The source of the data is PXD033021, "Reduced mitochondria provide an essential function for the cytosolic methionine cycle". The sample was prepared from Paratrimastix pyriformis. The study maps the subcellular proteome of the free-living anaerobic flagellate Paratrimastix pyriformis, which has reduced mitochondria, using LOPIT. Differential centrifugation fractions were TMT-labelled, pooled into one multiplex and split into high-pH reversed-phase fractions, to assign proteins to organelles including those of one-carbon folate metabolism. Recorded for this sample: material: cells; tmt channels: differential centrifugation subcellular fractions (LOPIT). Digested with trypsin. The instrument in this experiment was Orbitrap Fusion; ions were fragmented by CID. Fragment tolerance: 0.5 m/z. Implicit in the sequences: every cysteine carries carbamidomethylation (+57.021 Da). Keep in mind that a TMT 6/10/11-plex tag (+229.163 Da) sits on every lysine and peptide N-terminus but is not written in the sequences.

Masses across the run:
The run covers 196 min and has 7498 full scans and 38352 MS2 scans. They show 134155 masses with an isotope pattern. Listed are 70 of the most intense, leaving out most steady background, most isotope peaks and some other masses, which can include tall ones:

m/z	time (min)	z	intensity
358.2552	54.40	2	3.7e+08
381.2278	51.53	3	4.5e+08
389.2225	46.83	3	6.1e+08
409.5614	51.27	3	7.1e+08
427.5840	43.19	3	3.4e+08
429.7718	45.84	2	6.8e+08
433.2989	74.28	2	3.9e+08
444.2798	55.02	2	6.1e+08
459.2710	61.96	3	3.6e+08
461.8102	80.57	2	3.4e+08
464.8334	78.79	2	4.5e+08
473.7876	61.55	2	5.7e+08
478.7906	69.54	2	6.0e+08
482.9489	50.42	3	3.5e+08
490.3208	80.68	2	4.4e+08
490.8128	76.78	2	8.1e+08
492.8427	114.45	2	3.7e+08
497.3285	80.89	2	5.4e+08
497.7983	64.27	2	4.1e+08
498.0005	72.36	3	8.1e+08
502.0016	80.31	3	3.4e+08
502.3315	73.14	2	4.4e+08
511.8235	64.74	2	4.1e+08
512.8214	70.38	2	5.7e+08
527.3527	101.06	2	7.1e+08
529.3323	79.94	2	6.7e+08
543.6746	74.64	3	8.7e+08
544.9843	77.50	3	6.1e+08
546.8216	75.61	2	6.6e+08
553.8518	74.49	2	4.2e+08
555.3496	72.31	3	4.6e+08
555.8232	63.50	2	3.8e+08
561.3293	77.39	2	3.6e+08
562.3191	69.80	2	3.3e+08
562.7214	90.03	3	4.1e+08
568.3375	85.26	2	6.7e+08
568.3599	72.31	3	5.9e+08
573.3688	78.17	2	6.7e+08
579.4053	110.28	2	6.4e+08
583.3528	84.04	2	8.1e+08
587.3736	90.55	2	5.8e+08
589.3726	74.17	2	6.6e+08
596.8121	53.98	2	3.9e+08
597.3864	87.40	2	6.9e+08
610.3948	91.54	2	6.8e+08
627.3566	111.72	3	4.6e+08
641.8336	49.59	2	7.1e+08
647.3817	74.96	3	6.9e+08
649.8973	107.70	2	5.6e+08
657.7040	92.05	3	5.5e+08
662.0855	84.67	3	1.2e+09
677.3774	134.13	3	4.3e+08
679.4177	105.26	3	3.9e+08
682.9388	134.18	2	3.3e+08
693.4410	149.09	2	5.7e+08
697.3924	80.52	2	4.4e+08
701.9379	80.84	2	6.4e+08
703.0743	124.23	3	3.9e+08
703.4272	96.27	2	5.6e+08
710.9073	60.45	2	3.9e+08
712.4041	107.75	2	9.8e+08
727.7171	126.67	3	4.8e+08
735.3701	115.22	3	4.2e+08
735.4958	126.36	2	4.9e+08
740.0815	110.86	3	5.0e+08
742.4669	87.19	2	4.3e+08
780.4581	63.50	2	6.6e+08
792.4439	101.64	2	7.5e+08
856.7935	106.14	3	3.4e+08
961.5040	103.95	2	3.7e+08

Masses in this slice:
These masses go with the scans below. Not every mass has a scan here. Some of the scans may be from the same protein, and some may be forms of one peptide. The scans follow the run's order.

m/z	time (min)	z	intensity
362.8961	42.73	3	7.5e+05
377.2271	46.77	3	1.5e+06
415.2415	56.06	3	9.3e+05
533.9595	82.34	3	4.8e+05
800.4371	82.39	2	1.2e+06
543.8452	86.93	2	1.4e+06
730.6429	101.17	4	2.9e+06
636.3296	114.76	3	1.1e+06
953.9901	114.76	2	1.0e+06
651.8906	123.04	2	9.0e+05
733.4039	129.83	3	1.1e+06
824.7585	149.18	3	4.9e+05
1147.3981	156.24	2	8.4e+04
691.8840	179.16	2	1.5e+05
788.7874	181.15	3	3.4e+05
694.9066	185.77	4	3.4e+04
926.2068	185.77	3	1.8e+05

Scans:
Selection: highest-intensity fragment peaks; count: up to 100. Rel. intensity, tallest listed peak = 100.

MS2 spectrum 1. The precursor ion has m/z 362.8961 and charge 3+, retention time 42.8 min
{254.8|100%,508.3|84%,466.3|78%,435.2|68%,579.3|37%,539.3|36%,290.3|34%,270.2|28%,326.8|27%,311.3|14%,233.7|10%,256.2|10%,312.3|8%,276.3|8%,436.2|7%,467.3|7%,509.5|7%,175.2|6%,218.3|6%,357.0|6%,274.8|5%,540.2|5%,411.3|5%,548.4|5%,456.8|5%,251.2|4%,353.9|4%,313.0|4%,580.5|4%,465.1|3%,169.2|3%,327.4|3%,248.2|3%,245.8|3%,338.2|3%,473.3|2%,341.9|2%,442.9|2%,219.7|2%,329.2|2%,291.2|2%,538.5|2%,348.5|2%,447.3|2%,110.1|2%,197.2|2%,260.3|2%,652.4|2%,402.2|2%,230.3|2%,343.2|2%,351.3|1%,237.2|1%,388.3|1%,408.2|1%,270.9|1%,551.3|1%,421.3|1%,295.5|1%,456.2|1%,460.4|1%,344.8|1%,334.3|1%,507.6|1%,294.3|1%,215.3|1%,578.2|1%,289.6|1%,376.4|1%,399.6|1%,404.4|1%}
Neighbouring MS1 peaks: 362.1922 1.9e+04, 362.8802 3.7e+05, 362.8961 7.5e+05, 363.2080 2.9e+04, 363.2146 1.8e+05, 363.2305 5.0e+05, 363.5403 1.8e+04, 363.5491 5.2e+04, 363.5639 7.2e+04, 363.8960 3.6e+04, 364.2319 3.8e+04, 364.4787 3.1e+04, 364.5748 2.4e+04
Interpreted peaks: {"y1": 175.2, "b2²⁺": 233.7, "y4²⁺": 254.8, "b3²⁺": 290.3, "y5²⁺": 311.3, "b1": 329.2, "y3": 411.3, "b6²⁺": 456.8, "b2": 466.3, "b2+i": 467.3, "y4": 508.3, "y4+i": 509.5, "b3": 579.3, "b3+i": 580.5}
Match: VHIPVHR
Conf.: 99%
From: Eukaryotic translation initiation factor 2 alpha kinase (PAPYR_934, A0ABQ8UT59)

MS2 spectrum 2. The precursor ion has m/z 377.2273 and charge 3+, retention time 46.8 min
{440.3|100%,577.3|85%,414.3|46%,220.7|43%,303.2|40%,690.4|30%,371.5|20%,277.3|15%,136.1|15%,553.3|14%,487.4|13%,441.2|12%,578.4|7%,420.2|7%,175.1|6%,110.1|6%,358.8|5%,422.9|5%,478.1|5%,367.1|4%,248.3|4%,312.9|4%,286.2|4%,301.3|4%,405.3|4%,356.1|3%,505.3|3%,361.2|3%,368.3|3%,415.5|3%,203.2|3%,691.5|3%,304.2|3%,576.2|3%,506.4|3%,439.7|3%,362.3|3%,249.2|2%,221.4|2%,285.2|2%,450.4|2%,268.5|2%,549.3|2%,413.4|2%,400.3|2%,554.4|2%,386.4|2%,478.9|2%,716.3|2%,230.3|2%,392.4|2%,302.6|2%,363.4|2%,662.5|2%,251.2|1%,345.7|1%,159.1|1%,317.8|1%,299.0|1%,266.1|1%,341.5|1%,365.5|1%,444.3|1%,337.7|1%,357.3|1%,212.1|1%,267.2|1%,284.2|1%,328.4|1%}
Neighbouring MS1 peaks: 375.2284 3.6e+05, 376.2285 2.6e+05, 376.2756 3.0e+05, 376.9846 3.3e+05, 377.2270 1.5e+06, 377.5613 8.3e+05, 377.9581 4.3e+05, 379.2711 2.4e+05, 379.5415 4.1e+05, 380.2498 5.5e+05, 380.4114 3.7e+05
Interpreted peaks: {"imm. H": 110.1, "imm. Y": 136.1, "y1": 175.1, "y3²⁺": 220.7, "y4²⁺ or y6³⁺": 277.3, "y2-H2O": 285.2, "y2-NH3": 286.2, "b1": 301.3, "y2": 303.2, "y5²⁺": 358.8, "p-H2O³⁺": 371.5, "b2 or b5²⁺": 414.3, "y3": 440.3, "y3+i": 441.2, "y4": 553.3, "y4+i": 554.4, "b3": 577.3, "b3+i": 578.4, "b4": 690.4, "b4+i": 691.5}
Match: ALYIHQR
Conf.: 99%
From: RRM domain-containing protein (PAPYR_1547, A0ABQ8UUV6)

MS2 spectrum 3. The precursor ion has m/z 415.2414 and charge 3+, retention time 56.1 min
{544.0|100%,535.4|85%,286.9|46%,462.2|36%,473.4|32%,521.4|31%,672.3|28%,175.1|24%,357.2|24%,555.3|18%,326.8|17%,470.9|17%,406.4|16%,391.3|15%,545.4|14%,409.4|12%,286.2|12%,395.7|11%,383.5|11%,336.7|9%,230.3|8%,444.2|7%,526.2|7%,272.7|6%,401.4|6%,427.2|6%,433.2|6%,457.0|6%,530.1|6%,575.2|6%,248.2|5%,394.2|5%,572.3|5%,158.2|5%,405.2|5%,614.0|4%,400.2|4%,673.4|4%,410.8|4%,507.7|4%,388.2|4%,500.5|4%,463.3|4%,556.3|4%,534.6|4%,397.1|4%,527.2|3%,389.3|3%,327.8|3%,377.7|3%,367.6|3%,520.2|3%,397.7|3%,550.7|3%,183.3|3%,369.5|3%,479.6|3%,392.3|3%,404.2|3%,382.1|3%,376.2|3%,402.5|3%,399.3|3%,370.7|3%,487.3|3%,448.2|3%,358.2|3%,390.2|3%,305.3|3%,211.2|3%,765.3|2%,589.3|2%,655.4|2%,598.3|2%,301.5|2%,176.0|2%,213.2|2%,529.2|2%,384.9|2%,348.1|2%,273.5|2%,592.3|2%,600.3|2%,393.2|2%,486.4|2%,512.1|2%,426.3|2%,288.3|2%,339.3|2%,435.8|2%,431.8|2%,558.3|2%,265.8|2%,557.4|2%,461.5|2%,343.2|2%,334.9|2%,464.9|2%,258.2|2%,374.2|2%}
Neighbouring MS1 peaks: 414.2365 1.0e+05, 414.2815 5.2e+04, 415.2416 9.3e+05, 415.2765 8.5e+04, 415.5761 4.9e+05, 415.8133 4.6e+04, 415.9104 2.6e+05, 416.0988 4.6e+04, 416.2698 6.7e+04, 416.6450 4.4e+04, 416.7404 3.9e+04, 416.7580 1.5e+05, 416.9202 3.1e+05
Interpreted peaks: {"y1": 175.1, "y2-H2O": 286.2, "b2²⁺": 286.9, "y6²⁺": 336.7, "y3": 391.3, "y3+i": 392.3, "p-H2O³⁺": 409.4, "y4": 462.2, "y4+i": 463.3, "b6²⁺": 470.9, "b7²⁺": 535.4, "b2-NH3": 555.3, "b2-NH3+i": 556.3, "b2": 572.3, "y5": 575.2, "y6": 672.3, "y6+i": 673.4}
Match: WRPLASER
Conf.: 85%
From: Transmembrane protein (PAPYR_715, A0ABQ8UUA0)

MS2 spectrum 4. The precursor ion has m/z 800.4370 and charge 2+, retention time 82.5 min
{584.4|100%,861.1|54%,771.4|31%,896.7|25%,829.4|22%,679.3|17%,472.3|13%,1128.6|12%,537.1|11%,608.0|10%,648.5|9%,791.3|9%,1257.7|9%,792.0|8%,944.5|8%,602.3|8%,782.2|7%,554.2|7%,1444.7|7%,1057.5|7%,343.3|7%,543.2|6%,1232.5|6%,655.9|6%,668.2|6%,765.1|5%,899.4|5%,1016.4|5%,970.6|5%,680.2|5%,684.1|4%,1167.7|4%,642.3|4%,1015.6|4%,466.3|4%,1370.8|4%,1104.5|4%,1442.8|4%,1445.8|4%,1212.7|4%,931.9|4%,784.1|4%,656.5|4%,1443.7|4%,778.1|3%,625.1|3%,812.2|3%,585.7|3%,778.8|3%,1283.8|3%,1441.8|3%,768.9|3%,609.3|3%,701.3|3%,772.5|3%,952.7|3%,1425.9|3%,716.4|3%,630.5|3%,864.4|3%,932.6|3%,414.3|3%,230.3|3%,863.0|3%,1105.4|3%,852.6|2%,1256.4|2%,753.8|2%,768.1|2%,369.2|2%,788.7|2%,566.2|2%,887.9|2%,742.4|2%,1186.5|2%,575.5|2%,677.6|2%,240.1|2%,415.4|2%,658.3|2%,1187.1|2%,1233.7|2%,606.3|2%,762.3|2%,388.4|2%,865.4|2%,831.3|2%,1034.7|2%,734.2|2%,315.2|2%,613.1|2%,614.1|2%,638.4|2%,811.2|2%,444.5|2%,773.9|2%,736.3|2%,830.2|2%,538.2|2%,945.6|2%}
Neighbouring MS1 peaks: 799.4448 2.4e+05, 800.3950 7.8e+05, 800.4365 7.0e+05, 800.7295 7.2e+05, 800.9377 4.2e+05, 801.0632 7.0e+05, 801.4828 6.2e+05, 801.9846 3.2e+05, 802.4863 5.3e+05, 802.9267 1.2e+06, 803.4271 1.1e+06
Interpreted peaks: {"a1": 315.2, "b1": 343.3, "y4": 388.4, "b2": 472.3, "b3": 543.2, "y6": 630.5, "b4-H2O": 638.4, "b4": 656.5, "y7": 701.3, "b5": 771.4, "b5+i": 772.5, "p-H2O²⁺": 791.3, "y8": 829.4, "y8+i": 830.2, "b6": 899.4, "y9": 944.5, "y9+i": 945.6, "b7": 970.6, "y10": 1057.5, "y11": 1128.6, "b9": 1212.7, "y12": 1257.7, "b10": 1283.8, "b12": 1425.9}
Match: LEALDQANQAAAR
Conf.: 99%
From: Uncharacterized protein (PAPYR_3268, A0ABQ8UTD4)

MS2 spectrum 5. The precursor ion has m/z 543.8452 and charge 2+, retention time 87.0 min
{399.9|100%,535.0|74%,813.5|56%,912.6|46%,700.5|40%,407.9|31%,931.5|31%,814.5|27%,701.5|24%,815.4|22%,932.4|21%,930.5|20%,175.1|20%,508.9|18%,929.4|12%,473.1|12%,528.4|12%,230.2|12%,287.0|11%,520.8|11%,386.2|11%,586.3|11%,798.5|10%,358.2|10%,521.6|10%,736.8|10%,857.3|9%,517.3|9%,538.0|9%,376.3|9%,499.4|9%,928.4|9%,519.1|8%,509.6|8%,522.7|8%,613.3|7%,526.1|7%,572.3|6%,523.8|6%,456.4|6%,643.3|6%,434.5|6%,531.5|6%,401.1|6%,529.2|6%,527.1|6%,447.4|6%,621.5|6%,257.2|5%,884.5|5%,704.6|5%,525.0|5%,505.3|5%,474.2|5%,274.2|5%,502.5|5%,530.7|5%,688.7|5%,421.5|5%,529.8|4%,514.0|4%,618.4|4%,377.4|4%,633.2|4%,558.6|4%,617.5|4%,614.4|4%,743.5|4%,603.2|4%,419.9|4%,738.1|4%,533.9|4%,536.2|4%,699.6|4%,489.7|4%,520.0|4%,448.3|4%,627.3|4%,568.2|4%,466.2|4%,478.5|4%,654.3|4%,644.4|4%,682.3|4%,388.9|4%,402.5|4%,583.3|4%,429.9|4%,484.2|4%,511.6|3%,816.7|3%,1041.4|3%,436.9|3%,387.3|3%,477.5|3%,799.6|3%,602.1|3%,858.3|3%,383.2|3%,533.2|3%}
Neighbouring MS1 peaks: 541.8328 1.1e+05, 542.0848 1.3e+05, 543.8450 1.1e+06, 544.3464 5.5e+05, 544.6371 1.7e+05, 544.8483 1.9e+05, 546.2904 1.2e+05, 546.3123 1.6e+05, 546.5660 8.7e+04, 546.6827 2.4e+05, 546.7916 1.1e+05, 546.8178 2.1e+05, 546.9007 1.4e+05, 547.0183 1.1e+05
Interpreted peaks: {"y1": 175.1, "y2": 274.2, "a2": 358.2, "b2": 386.2, "y3": 387.3, "p-H2O²⁺": 535.0, "b4": 586.3, "b5-H2O": 682.3, "b5": 700.5, "b6": 813.5, "b6+i": 814.5, "b7": 912.6}
Match: GVSLNLVR
Conf.: 99%
From: dual-specificity kinase (PAPYR_1970, A0ABQ8USH9)

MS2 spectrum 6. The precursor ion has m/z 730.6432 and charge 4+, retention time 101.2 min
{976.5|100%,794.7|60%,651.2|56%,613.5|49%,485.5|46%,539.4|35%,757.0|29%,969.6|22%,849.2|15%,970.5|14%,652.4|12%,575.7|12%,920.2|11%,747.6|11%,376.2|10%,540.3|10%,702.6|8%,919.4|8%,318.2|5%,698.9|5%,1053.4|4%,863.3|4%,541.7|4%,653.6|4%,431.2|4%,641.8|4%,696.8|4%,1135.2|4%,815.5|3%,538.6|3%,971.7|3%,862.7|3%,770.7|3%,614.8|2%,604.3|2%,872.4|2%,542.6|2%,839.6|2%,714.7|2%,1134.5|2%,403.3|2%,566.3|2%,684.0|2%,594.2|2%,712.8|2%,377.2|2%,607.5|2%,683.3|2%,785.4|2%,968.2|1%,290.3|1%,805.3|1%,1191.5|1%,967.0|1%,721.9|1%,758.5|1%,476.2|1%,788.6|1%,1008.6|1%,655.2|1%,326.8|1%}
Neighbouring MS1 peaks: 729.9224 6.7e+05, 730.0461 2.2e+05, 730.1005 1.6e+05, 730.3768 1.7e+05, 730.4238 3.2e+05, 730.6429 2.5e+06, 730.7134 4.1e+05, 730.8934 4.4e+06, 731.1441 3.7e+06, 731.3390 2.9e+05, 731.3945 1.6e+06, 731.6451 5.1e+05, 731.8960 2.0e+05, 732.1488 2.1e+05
Interpreted peaks: {"y1": 376.2, "y1+i": 377.2, "y6²⁺": 485.5, "y2": 539.4, "y2+i": 540.3, "b11³⁺": 575.7, "b12³⁺": 613.5, "b13³⁺": 651.2, "b15³⁺": 702.6, "b16³⁺": 757.0, "b9²⁺": 770.7, "b17³⁺": 794.7, "y4": 815.5, "b18³⁺": 849.2, "y5": 872.4, "b12²⁺": 919.4, "y6": 969.6, "y6+i": 970.5, "b13²⁺": 976.5, "b16²⁺": 1134.5}
Match: HSYDGYKDDGQILPGYLYK
Conf.: 99%
From: Eukaryotic translation initiation factor 2 alpha kinase (PAPYR_934, A0ABQ8UT59)

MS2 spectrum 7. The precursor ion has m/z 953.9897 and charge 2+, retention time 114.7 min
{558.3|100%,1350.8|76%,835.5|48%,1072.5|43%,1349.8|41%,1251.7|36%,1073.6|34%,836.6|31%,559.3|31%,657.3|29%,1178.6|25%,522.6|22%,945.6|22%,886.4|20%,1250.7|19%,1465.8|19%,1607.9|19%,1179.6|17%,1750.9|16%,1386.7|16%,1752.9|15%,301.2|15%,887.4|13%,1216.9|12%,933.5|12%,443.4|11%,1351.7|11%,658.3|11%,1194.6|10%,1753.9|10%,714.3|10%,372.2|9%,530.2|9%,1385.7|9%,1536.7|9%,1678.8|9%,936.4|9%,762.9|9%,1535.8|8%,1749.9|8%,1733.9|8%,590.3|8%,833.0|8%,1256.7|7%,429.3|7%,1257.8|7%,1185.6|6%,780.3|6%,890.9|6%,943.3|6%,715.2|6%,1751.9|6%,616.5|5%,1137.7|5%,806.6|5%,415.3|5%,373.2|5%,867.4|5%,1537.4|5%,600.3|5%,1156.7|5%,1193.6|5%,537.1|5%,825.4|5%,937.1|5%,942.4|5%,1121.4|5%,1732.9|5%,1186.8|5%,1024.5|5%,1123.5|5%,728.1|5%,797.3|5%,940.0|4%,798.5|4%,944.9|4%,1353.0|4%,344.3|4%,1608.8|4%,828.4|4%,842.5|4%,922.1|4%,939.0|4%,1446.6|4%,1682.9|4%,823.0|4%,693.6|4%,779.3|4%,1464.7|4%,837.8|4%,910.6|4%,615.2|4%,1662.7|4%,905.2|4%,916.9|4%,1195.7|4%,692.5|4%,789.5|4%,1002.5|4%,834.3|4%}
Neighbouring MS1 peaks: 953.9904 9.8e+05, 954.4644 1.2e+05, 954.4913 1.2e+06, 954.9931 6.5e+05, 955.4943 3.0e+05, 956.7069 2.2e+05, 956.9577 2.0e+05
Interpreted peaks: {"b1": 301.2, "a2": 344.3, "b2": 372.2, "a3": 415.3, "b3": 443.4, "y4": 522.6, "a4": 530.2, "b4": 558.3, "b4+i": 559.3, "b5": 657.3, "b5+i": 658.3, "b6": 714.3, "b6+i": 715.2, "b8": 828.4, "y7": 835.5, "y7+i": 836.6, "y8-NH3": 933.5, "b10": 1072.5, "b10+i": 1073.6, "b11": 1185.6, "y11": 1193.6, "y12": 1250.7, "b12": 1256.7, "b12+i": 1257.8, "y13": 1349.8, "b13": 1385.7, "y14-H2O": 1446.6, "y14": 1464.7, "y15": 1535.8, "y15+i": 1536.7, "b16": 1732.9}
Match: AAADVGGGEDLAEYLAR
Conf.: 99%
From: Uncharacterized protein (PAPYR_3268, A0ABQ8UTD4)

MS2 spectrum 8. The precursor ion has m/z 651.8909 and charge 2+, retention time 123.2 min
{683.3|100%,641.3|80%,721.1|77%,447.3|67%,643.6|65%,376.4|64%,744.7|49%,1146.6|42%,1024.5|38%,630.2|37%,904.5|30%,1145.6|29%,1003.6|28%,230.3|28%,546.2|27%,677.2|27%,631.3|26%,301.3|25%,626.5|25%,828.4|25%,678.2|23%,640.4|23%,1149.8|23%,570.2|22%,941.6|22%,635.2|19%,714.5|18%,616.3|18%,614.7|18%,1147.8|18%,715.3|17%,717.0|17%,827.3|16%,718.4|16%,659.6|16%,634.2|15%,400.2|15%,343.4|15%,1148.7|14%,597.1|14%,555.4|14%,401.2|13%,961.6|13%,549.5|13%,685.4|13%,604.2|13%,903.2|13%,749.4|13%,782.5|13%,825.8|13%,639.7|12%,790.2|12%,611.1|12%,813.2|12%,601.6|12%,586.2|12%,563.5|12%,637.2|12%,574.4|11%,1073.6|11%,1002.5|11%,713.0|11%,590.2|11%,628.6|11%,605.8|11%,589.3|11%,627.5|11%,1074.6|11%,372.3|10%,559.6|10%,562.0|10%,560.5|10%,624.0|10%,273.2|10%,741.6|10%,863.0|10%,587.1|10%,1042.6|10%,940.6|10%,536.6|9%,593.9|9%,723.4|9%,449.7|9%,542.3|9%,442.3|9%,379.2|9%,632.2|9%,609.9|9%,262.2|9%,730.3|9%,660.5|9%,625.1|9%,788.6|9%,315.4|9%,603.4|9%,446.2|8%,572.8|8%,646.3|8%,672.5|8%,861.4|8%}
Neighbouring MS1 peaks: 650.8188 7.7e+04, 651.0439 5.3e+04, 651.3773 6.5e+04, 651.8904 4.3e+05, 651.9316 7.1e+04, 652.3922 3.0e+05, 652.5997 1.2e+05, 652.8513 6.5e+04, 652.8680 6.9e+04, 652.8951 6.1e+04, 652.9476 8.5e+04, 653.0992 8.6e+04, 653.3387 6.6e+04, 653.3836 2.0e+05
Interpreted peaks: {"y2": 262.2, "a1": 273.2, "b1": 301.3, "a2": 372.3, "b2": 400.2, "b3": 586.2, "y5": 589.3, "b4": 714.5, "b6": 940.6, "y8": 1002.5}
Match: AVWQLLTSR
Conf.: 90%
From: Eukaryotic translation initiation factor 2 alpha kinase (PAPYR_934, A0ABQ8UT59)

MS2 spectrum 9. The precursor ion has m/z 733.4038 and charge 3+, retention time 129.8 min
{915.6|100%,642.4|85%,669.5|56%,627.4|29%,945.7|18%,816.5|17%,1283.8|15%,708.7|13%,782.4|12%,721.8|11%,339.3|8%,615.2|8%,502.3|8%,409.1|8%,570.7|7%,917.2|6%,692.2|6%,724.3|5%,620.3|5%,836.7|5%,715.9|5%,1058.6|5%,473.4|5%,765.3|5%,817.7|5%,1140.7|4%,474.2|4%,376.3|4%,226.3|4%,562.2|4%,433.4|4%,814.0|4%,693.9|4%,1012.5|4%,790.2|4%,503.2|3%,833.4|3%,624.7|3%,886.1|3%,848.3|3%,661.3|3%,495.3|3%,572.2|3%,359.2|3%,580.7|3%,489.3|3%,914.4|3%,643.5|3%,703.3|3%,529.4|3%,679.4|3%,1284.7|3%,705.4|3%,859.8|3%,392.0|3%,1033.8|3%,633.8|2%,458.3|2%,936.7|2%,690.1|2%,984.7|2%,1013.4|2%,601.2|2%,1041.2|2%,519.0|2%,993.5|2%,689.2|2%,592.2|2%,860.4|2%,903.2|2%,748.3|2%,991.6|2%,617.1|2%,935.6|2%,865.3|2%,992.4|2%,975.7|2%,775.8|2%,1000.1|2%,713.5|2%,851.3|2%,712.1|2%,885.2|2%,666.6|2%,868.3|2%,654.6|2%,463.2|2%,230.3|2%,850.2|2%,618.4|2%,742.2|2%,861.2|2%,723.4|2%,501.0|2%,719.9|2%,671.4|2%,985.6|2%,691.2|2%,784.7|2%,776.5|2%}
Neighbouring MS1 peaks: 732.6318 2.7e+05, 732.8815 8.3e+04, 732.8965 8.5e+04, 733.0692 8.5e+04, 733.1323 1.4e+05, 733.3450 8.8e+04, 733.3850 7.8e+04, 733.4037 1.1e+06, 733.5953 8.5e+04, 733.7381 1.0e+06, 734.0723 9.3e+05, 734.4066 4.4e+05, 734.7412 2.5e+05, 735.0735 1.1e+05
Interpreted peaks: {"b1": 359.2, "y4": 572.2, "b3": 620.3, "b9²⁺": 627.4, "y10²⁺": 642.4, "y5": 669.5, "y11²⁺": 692.2, "b10²⁺": 708.7, "y6": 782.4, "y13²⁺": 790.2, "b5": 816.5, "b6": 915.6, "y7": 945.7, "y8": 1058.6, "b8": 1140.7, "y10": 1283.8, "y10+i": 1284.7}
Match: ENFPVVPQLYLPYPHR
Conf.: 99%
From: ATP-grasp domain-containing protein (PAPYR_3956, A0ABQ8UL09)

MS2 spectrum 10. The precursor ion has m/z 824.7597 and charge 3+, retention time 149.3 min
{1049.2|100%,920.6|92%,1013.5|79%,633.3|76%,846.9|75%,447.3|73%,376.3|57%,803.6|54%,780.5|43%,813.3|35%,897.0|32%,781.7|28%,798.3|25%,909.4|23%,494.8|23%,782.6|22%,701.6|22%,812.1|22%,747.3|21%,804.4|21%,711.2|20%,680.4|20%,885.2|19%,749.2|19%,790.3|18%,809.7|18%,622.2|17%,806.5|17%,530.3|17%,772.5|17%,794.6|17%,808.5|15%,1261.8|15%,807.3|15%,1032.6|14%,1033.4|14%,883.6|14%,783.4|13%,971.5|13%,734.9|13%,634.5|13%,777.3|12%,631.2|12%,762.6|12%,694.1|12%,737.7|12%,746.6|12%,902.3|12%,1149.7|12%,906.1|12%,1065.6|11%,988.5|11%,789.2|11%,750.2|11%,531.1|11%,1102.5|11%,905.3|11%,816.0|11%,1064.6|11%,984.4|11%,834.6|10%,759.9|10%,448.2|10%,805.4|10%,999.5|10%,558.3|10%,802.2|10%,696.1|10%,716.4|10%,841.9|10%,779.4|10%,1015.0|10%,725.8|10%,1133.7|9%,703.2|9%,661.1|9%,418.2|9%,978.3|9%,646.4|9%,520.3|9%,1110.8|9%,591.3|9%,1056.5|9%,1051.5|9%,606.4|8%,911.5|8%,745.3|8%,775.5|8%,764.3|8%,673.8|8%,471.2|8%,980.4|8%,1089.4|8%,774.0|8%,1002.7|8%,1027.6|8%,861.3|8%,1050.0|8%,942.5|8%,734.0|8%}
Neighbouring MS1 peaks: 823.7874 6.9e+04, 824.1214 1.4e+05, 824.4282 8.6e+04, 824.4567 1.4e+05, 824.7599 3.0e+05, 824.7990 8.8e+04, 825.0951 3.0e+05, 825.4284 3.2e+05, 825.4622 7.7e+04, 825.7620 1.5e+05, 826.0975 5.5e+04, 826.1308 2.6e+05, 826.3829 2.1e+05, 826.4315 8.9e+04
Interpreted peaks: {"y1": 376.3, "y2": 447.3, "y2+i": 448.2, "b2": 471.2, "a3 or b8-H2O²⁺": 558.3, "y8²⁺": 606.4, "y3": 633.3, "y3+i": 634.5, "y4": 780.5, "y11²⁺": 794.6, "b13²⁺": 846.9, "y5": 909.4, "b14²⁺": 920.6, "b15²⁺": 1013.5, "b7": 1032.6, "b16²⁺": 1049.2, "y7": 1051.5}
Match: QIDEGLFTQCAAEFWAK
Conf.: 99%
From: AGC protein kinase (PAPYR_9440, A0ABQ8U8F0)

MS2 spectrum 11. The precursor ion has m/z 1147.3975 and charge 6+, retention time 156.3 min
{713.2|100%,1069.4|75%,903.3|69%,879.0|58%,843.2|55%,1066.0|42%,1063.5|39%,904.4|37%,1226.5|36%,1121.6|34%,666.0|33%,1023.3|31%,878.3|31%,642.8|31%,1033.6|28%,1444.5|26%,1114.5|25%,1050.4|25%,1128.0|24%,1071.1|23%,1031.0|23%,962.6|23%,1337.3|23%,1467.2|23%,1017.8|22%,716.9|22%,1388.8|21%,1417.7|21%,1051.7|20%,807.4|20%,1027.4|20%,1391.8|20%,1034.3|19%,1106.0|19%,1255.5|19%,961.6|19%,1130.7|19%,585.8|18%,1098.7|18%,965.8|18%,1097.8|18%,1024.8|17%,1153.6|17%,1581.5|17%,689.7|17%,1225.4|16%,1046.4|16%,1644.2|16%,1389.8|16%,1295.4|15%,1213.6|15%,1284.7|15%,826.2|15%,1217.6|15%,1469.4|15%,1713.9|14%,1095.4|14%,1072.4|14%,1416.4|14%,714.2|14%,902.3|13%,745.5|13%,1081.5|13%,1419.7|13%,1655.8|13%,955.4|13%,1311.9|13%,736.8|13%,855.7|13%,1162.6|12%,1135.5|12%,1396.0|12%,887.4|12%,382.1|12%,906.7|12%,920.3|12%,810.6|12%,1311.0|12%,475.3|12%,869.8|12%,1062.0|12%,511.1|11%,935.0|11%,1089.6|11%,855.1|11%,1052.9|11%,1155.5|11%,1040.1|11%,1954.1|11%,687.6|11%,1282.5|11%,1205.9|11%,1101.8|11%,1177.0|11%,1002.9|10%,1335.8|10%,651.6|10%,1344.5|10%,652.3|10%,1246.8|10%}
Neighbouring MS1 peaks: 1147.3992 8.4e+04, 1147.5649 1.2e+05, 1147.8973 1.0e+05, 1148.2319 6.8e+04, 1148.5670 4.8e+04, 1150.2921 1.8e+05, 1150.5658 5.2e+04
Interpreted peaks: none
Match: no confident match

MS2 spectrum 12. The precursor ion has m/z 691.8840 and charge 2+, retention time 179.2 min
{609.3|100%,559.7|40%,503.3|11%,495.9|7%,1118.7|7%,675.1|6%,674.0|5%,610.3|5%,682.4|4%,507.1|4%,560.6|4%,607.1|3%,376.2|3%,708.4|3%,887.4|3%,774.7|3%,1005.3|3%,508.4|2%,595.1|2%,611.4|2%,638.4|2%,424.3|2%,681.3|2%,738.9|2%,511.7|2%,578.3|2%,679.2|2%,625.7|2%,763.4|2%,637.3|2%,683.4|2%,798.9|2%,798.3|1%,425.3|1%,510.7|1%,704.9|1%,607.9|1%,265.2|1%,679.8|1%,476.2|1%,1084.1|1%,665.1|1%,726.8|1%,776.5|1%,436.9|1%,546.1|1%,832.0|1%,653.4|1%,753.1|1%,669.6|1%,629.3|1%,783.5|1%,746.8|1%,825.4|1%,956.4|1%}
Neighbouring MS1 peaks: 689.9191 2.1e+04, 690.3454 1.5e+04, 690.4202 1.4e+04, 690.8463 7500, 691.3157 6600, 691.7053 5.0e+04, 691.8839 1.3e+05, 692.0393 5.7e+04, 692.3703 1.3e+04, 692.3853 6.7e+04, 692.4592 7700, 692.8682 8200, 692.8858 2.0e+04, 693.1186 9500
Interpreted peaks: {"b7²⁺": 503.3, "b2": 508.4, "b3": 607.1, "y6": 675.1, "b4": 708.4, "b7": 1005.3, "b8": 1118.7}
Match: FMVTPEALVF
Conf.: 85%
From: RRM domain-containing protein (PAPYR_1547, A0ABQ8UUV6)

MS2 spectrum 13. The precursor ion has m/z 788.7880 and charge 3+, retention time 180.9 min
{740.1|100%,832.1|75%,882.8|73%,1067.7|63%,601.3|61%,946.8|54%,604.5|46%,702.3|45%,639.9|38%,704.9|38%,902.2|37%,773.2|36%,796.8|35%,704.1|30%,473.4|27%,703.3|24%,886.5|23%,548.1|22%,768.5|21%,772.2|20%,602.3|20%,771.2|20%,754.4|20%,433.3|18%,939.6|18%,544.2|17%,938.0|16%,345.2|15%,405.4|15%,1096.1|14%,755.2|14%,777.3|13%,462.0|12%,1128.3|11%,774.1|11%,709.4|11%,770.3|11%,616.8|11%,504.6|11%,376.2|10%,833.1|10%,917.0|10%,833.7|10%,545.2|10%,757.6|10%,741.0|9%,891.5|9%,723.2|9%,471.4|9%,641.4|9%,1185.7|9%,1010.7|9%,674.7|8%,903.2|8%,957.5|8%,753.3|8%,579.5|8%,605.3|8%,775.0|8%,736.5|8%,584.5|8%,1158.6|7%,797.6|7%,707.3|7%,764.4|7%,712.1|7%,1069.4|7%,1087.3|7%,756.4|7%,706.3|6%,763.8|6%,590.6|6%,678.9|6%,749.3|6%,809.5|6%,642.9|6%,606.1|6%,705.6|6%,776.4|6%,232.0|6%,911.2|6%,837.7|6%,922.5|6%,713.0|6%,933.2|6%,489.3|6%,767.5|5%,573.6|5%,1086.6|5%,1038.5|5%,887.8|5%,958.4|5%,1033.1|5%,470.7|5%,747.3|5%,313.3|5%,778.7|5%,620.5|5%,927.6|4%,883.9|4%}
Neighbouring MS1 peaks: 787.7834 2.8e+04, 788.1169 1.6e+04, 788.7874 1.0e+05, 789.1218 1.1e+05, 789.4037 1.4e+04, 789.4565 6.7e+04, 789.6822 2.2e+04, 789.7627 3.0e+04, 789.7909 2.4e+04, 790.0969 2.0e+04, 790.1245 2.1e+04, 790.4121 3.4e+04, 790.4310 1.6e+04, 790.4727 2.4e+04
Interpreted peaks: {"y3": 345.2, "b3": 471.4, "y4": 473.4, "y5 or y11²⁺": 544.2, "y12²⁺": 579.5, "b4": 584.5, "y6": 601.3, "y6+i": 602.3, "b11²⁺": 604.5, "b12²⁺": 639.9, "b5": 641.4, "y7": 702.3, "y7+i": 703.3, "b13²⁺": 704.9, "b14²⁺": 740.1, "b15²⁺": 796.8, "b7": 809.5, "b16²⁺": 832.1, "b17²⁺": 882.8, "y9": 886.5, "b18-H2O²⁺": 902.2, "b18²⁺": 911.2, "b8": 922.5, "b19²⁺": 946.8, "y10": 957.5, "y10+i": 958.4, "b20²⁺": 1010.7, "y11": 1086.6}
Match: VAALGPALDGLAEALATGAQLGR
Conf.: 99%
From: Uncharacterized protein (PAPYR_3268, A0ABQ8UTD4)

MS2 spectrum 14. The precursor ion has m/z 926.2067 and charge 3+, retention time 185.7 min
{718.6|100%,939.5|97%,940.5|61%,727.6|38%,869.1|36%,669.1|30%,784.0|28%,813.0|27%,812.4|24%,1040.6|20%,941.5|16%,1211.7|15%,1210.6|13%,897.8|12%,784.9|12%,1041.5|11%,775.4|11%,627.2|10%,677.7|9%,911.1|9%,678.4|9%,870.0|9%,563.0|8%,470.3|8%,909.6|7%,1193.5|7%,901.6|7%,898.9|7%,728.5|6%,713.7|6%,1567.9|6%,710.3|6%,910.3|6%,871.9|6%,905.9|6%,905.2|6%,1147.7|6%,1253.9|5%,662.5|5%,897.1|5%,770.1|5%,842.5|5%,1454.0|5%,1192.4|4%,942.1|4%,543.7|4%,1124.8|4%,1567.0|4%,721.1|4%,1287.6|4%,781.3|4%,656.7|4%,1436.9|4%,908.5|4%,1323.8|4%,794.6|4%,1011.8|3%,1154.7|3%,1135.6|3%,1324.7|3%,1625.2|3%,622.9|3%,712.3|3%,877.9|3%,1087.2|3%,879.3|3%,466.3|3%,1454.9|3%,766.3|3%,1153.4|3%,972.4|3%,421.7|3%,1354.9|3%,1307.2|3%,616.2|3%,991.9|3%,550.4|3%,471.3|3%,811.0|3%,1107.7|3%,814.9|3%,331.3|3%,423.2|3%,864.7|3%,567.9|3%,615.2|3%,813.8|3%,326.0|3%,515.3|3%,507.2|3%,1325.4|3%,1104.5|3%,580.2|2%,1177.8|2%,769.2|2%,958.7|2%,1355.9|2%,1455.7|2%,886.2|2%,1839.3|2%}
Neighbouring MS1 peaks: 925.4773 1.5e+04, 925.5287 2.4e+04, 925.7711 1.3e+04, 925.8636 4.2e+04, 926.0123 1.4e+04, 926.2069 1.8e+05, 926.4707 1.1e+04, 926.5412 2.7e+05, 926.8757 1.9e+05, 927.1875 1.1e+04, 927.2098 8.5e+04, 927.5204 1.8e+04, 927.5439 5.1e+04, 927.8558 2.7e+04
Interpreted peaks: {"a3": 515.3, "y12²⁺": 662.5, "b11-H2O²⁺": 718.6, "b11²⁺": 727.6, "b12-H2O²⁺ or b12-NH3²⁺": 775.4, "b12²⁺": 784.0, "b13²⁺": 812.4, "y7": 842.5, "b14²⁺": 869.1, "y8": 939.5, "y8+i": 940.5, "y9": 1040.6, "y9+i": 1041.5, "b8-NH3": 1107.7, "b8": 1124.8, "y10-H2O": 1135.6, "y11": 1210.6, "b9": 1253.9, "y12": 1323.8, "y12+i": 1324.7, "b10": 1354.9, "b10+i": 1355.9, "b11": 1454.0, "b11+i": 1454.9, "b12": 1567.0}
Match: EALLLNQLETVIGLTPPEVLQTR
Conf.: 98%
From: AGC protein kinase (PAPYR_9440, A0ABQ8U8F0)

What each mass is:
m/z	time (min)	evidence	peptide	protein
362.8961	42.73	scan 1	VHIPVHR	Eukaryotic translation initiation factor 2 alpha kinase (A0ABQ8UT59)
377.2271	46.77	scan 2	ALYIHQR	RRM domain-containing protein (A0ABQ8UUV6)
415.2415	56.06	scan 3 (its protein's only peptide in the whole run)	WRPLASER	Transmembrane protein (A0ABQ8UUA0) (rests on one peptide)
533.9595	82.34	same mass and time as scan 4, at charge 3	LEALDQANQAAAR	Uncharacterized protein (A0ABQ8UTD4)
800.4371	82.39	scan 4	LEALDQANQAAAR	Uncharacterized protein (A0ABQ8UTD4)
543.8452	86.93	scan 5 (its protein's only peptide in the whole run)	GVSLNLVR	dual-specificity kinase (A0ABQ8USH9) (rests on one peptide)
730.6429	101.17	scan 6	HSYDGYKDDGQILPGYLYK	Eukaryotic translation initiation factor 2 alpha kinase (A0ABQ8UT59)
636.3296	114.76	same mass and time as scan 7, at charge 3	AAADVGGGEDLAEYLAR	Uncharacterized protein (A0ABQ8UTD4)
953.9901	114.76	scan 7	AAADVGGGEDLAEYLAR	Uncharacterized protein (A0ABQ8UTD4)
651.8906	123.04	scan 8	AVWQLLTSR	Eukaryotic translation initiation factor 2 alpha kinase (A0ABQ8UT59)
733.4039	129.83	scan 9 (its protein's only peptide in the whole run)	ENFPVVPQLYLPYPHR	ATP-grasp domain-containing protein (A0ABQ8UL09) (rests on one peptide)
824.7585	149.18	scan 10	QIDEGLFTQCAAEFWAK	AGC protein kinase (A0ABQ8U8F0)
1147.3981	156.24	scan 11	unassigned	-
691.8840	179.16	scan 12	FMVTPEALVF	RRM domain-containing protein (A0ABQ8UUV6)
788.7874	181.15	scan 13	VAALGPALDGLAEALATGAQLGR	Uncharacterized protein (A0ABQ8UTD4)
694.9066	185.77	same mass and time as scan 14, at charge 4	EALLLNQLETVIGLTPPEVLQTR	AGC protein kinase (A0ABQ8U8F0)
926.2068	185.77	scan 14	EALLLNQLETVIGLTPPEVLQTR	AGC protein kinase (A0ABQ8U8F0)

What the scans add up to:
- Scans 1, 6 and 8: 3 peptides of Eukaryotic translation initiation factor 2 alpha kinase (PAPYR_934, A0ABQ8UT59). These scans cover residues 1021-1046 and 1152-1160 of its 1264 residues.
- Scans 2 and 12: 2 peptides of RRM domain-containing protein (PAPYR_1547, A0ABQ8UUV6). These scans cover residues 266-272 and 582-591 of its 736 residues.
- Scans 4, 7 and 13: 3 peptides of Uncharacterized protein (PAPYR_3268, A0ABQ8UTD4). These scans cover residues 534-550, 825-847 and 1057-1069 of its 1260 residues.
- Scans 10 and 14: 2 peptides of AGC protein kinase (PAPYR_9440, A0ABQ8U8F0). These scans cover residues 428-450 and 527-543 of its 955 residues.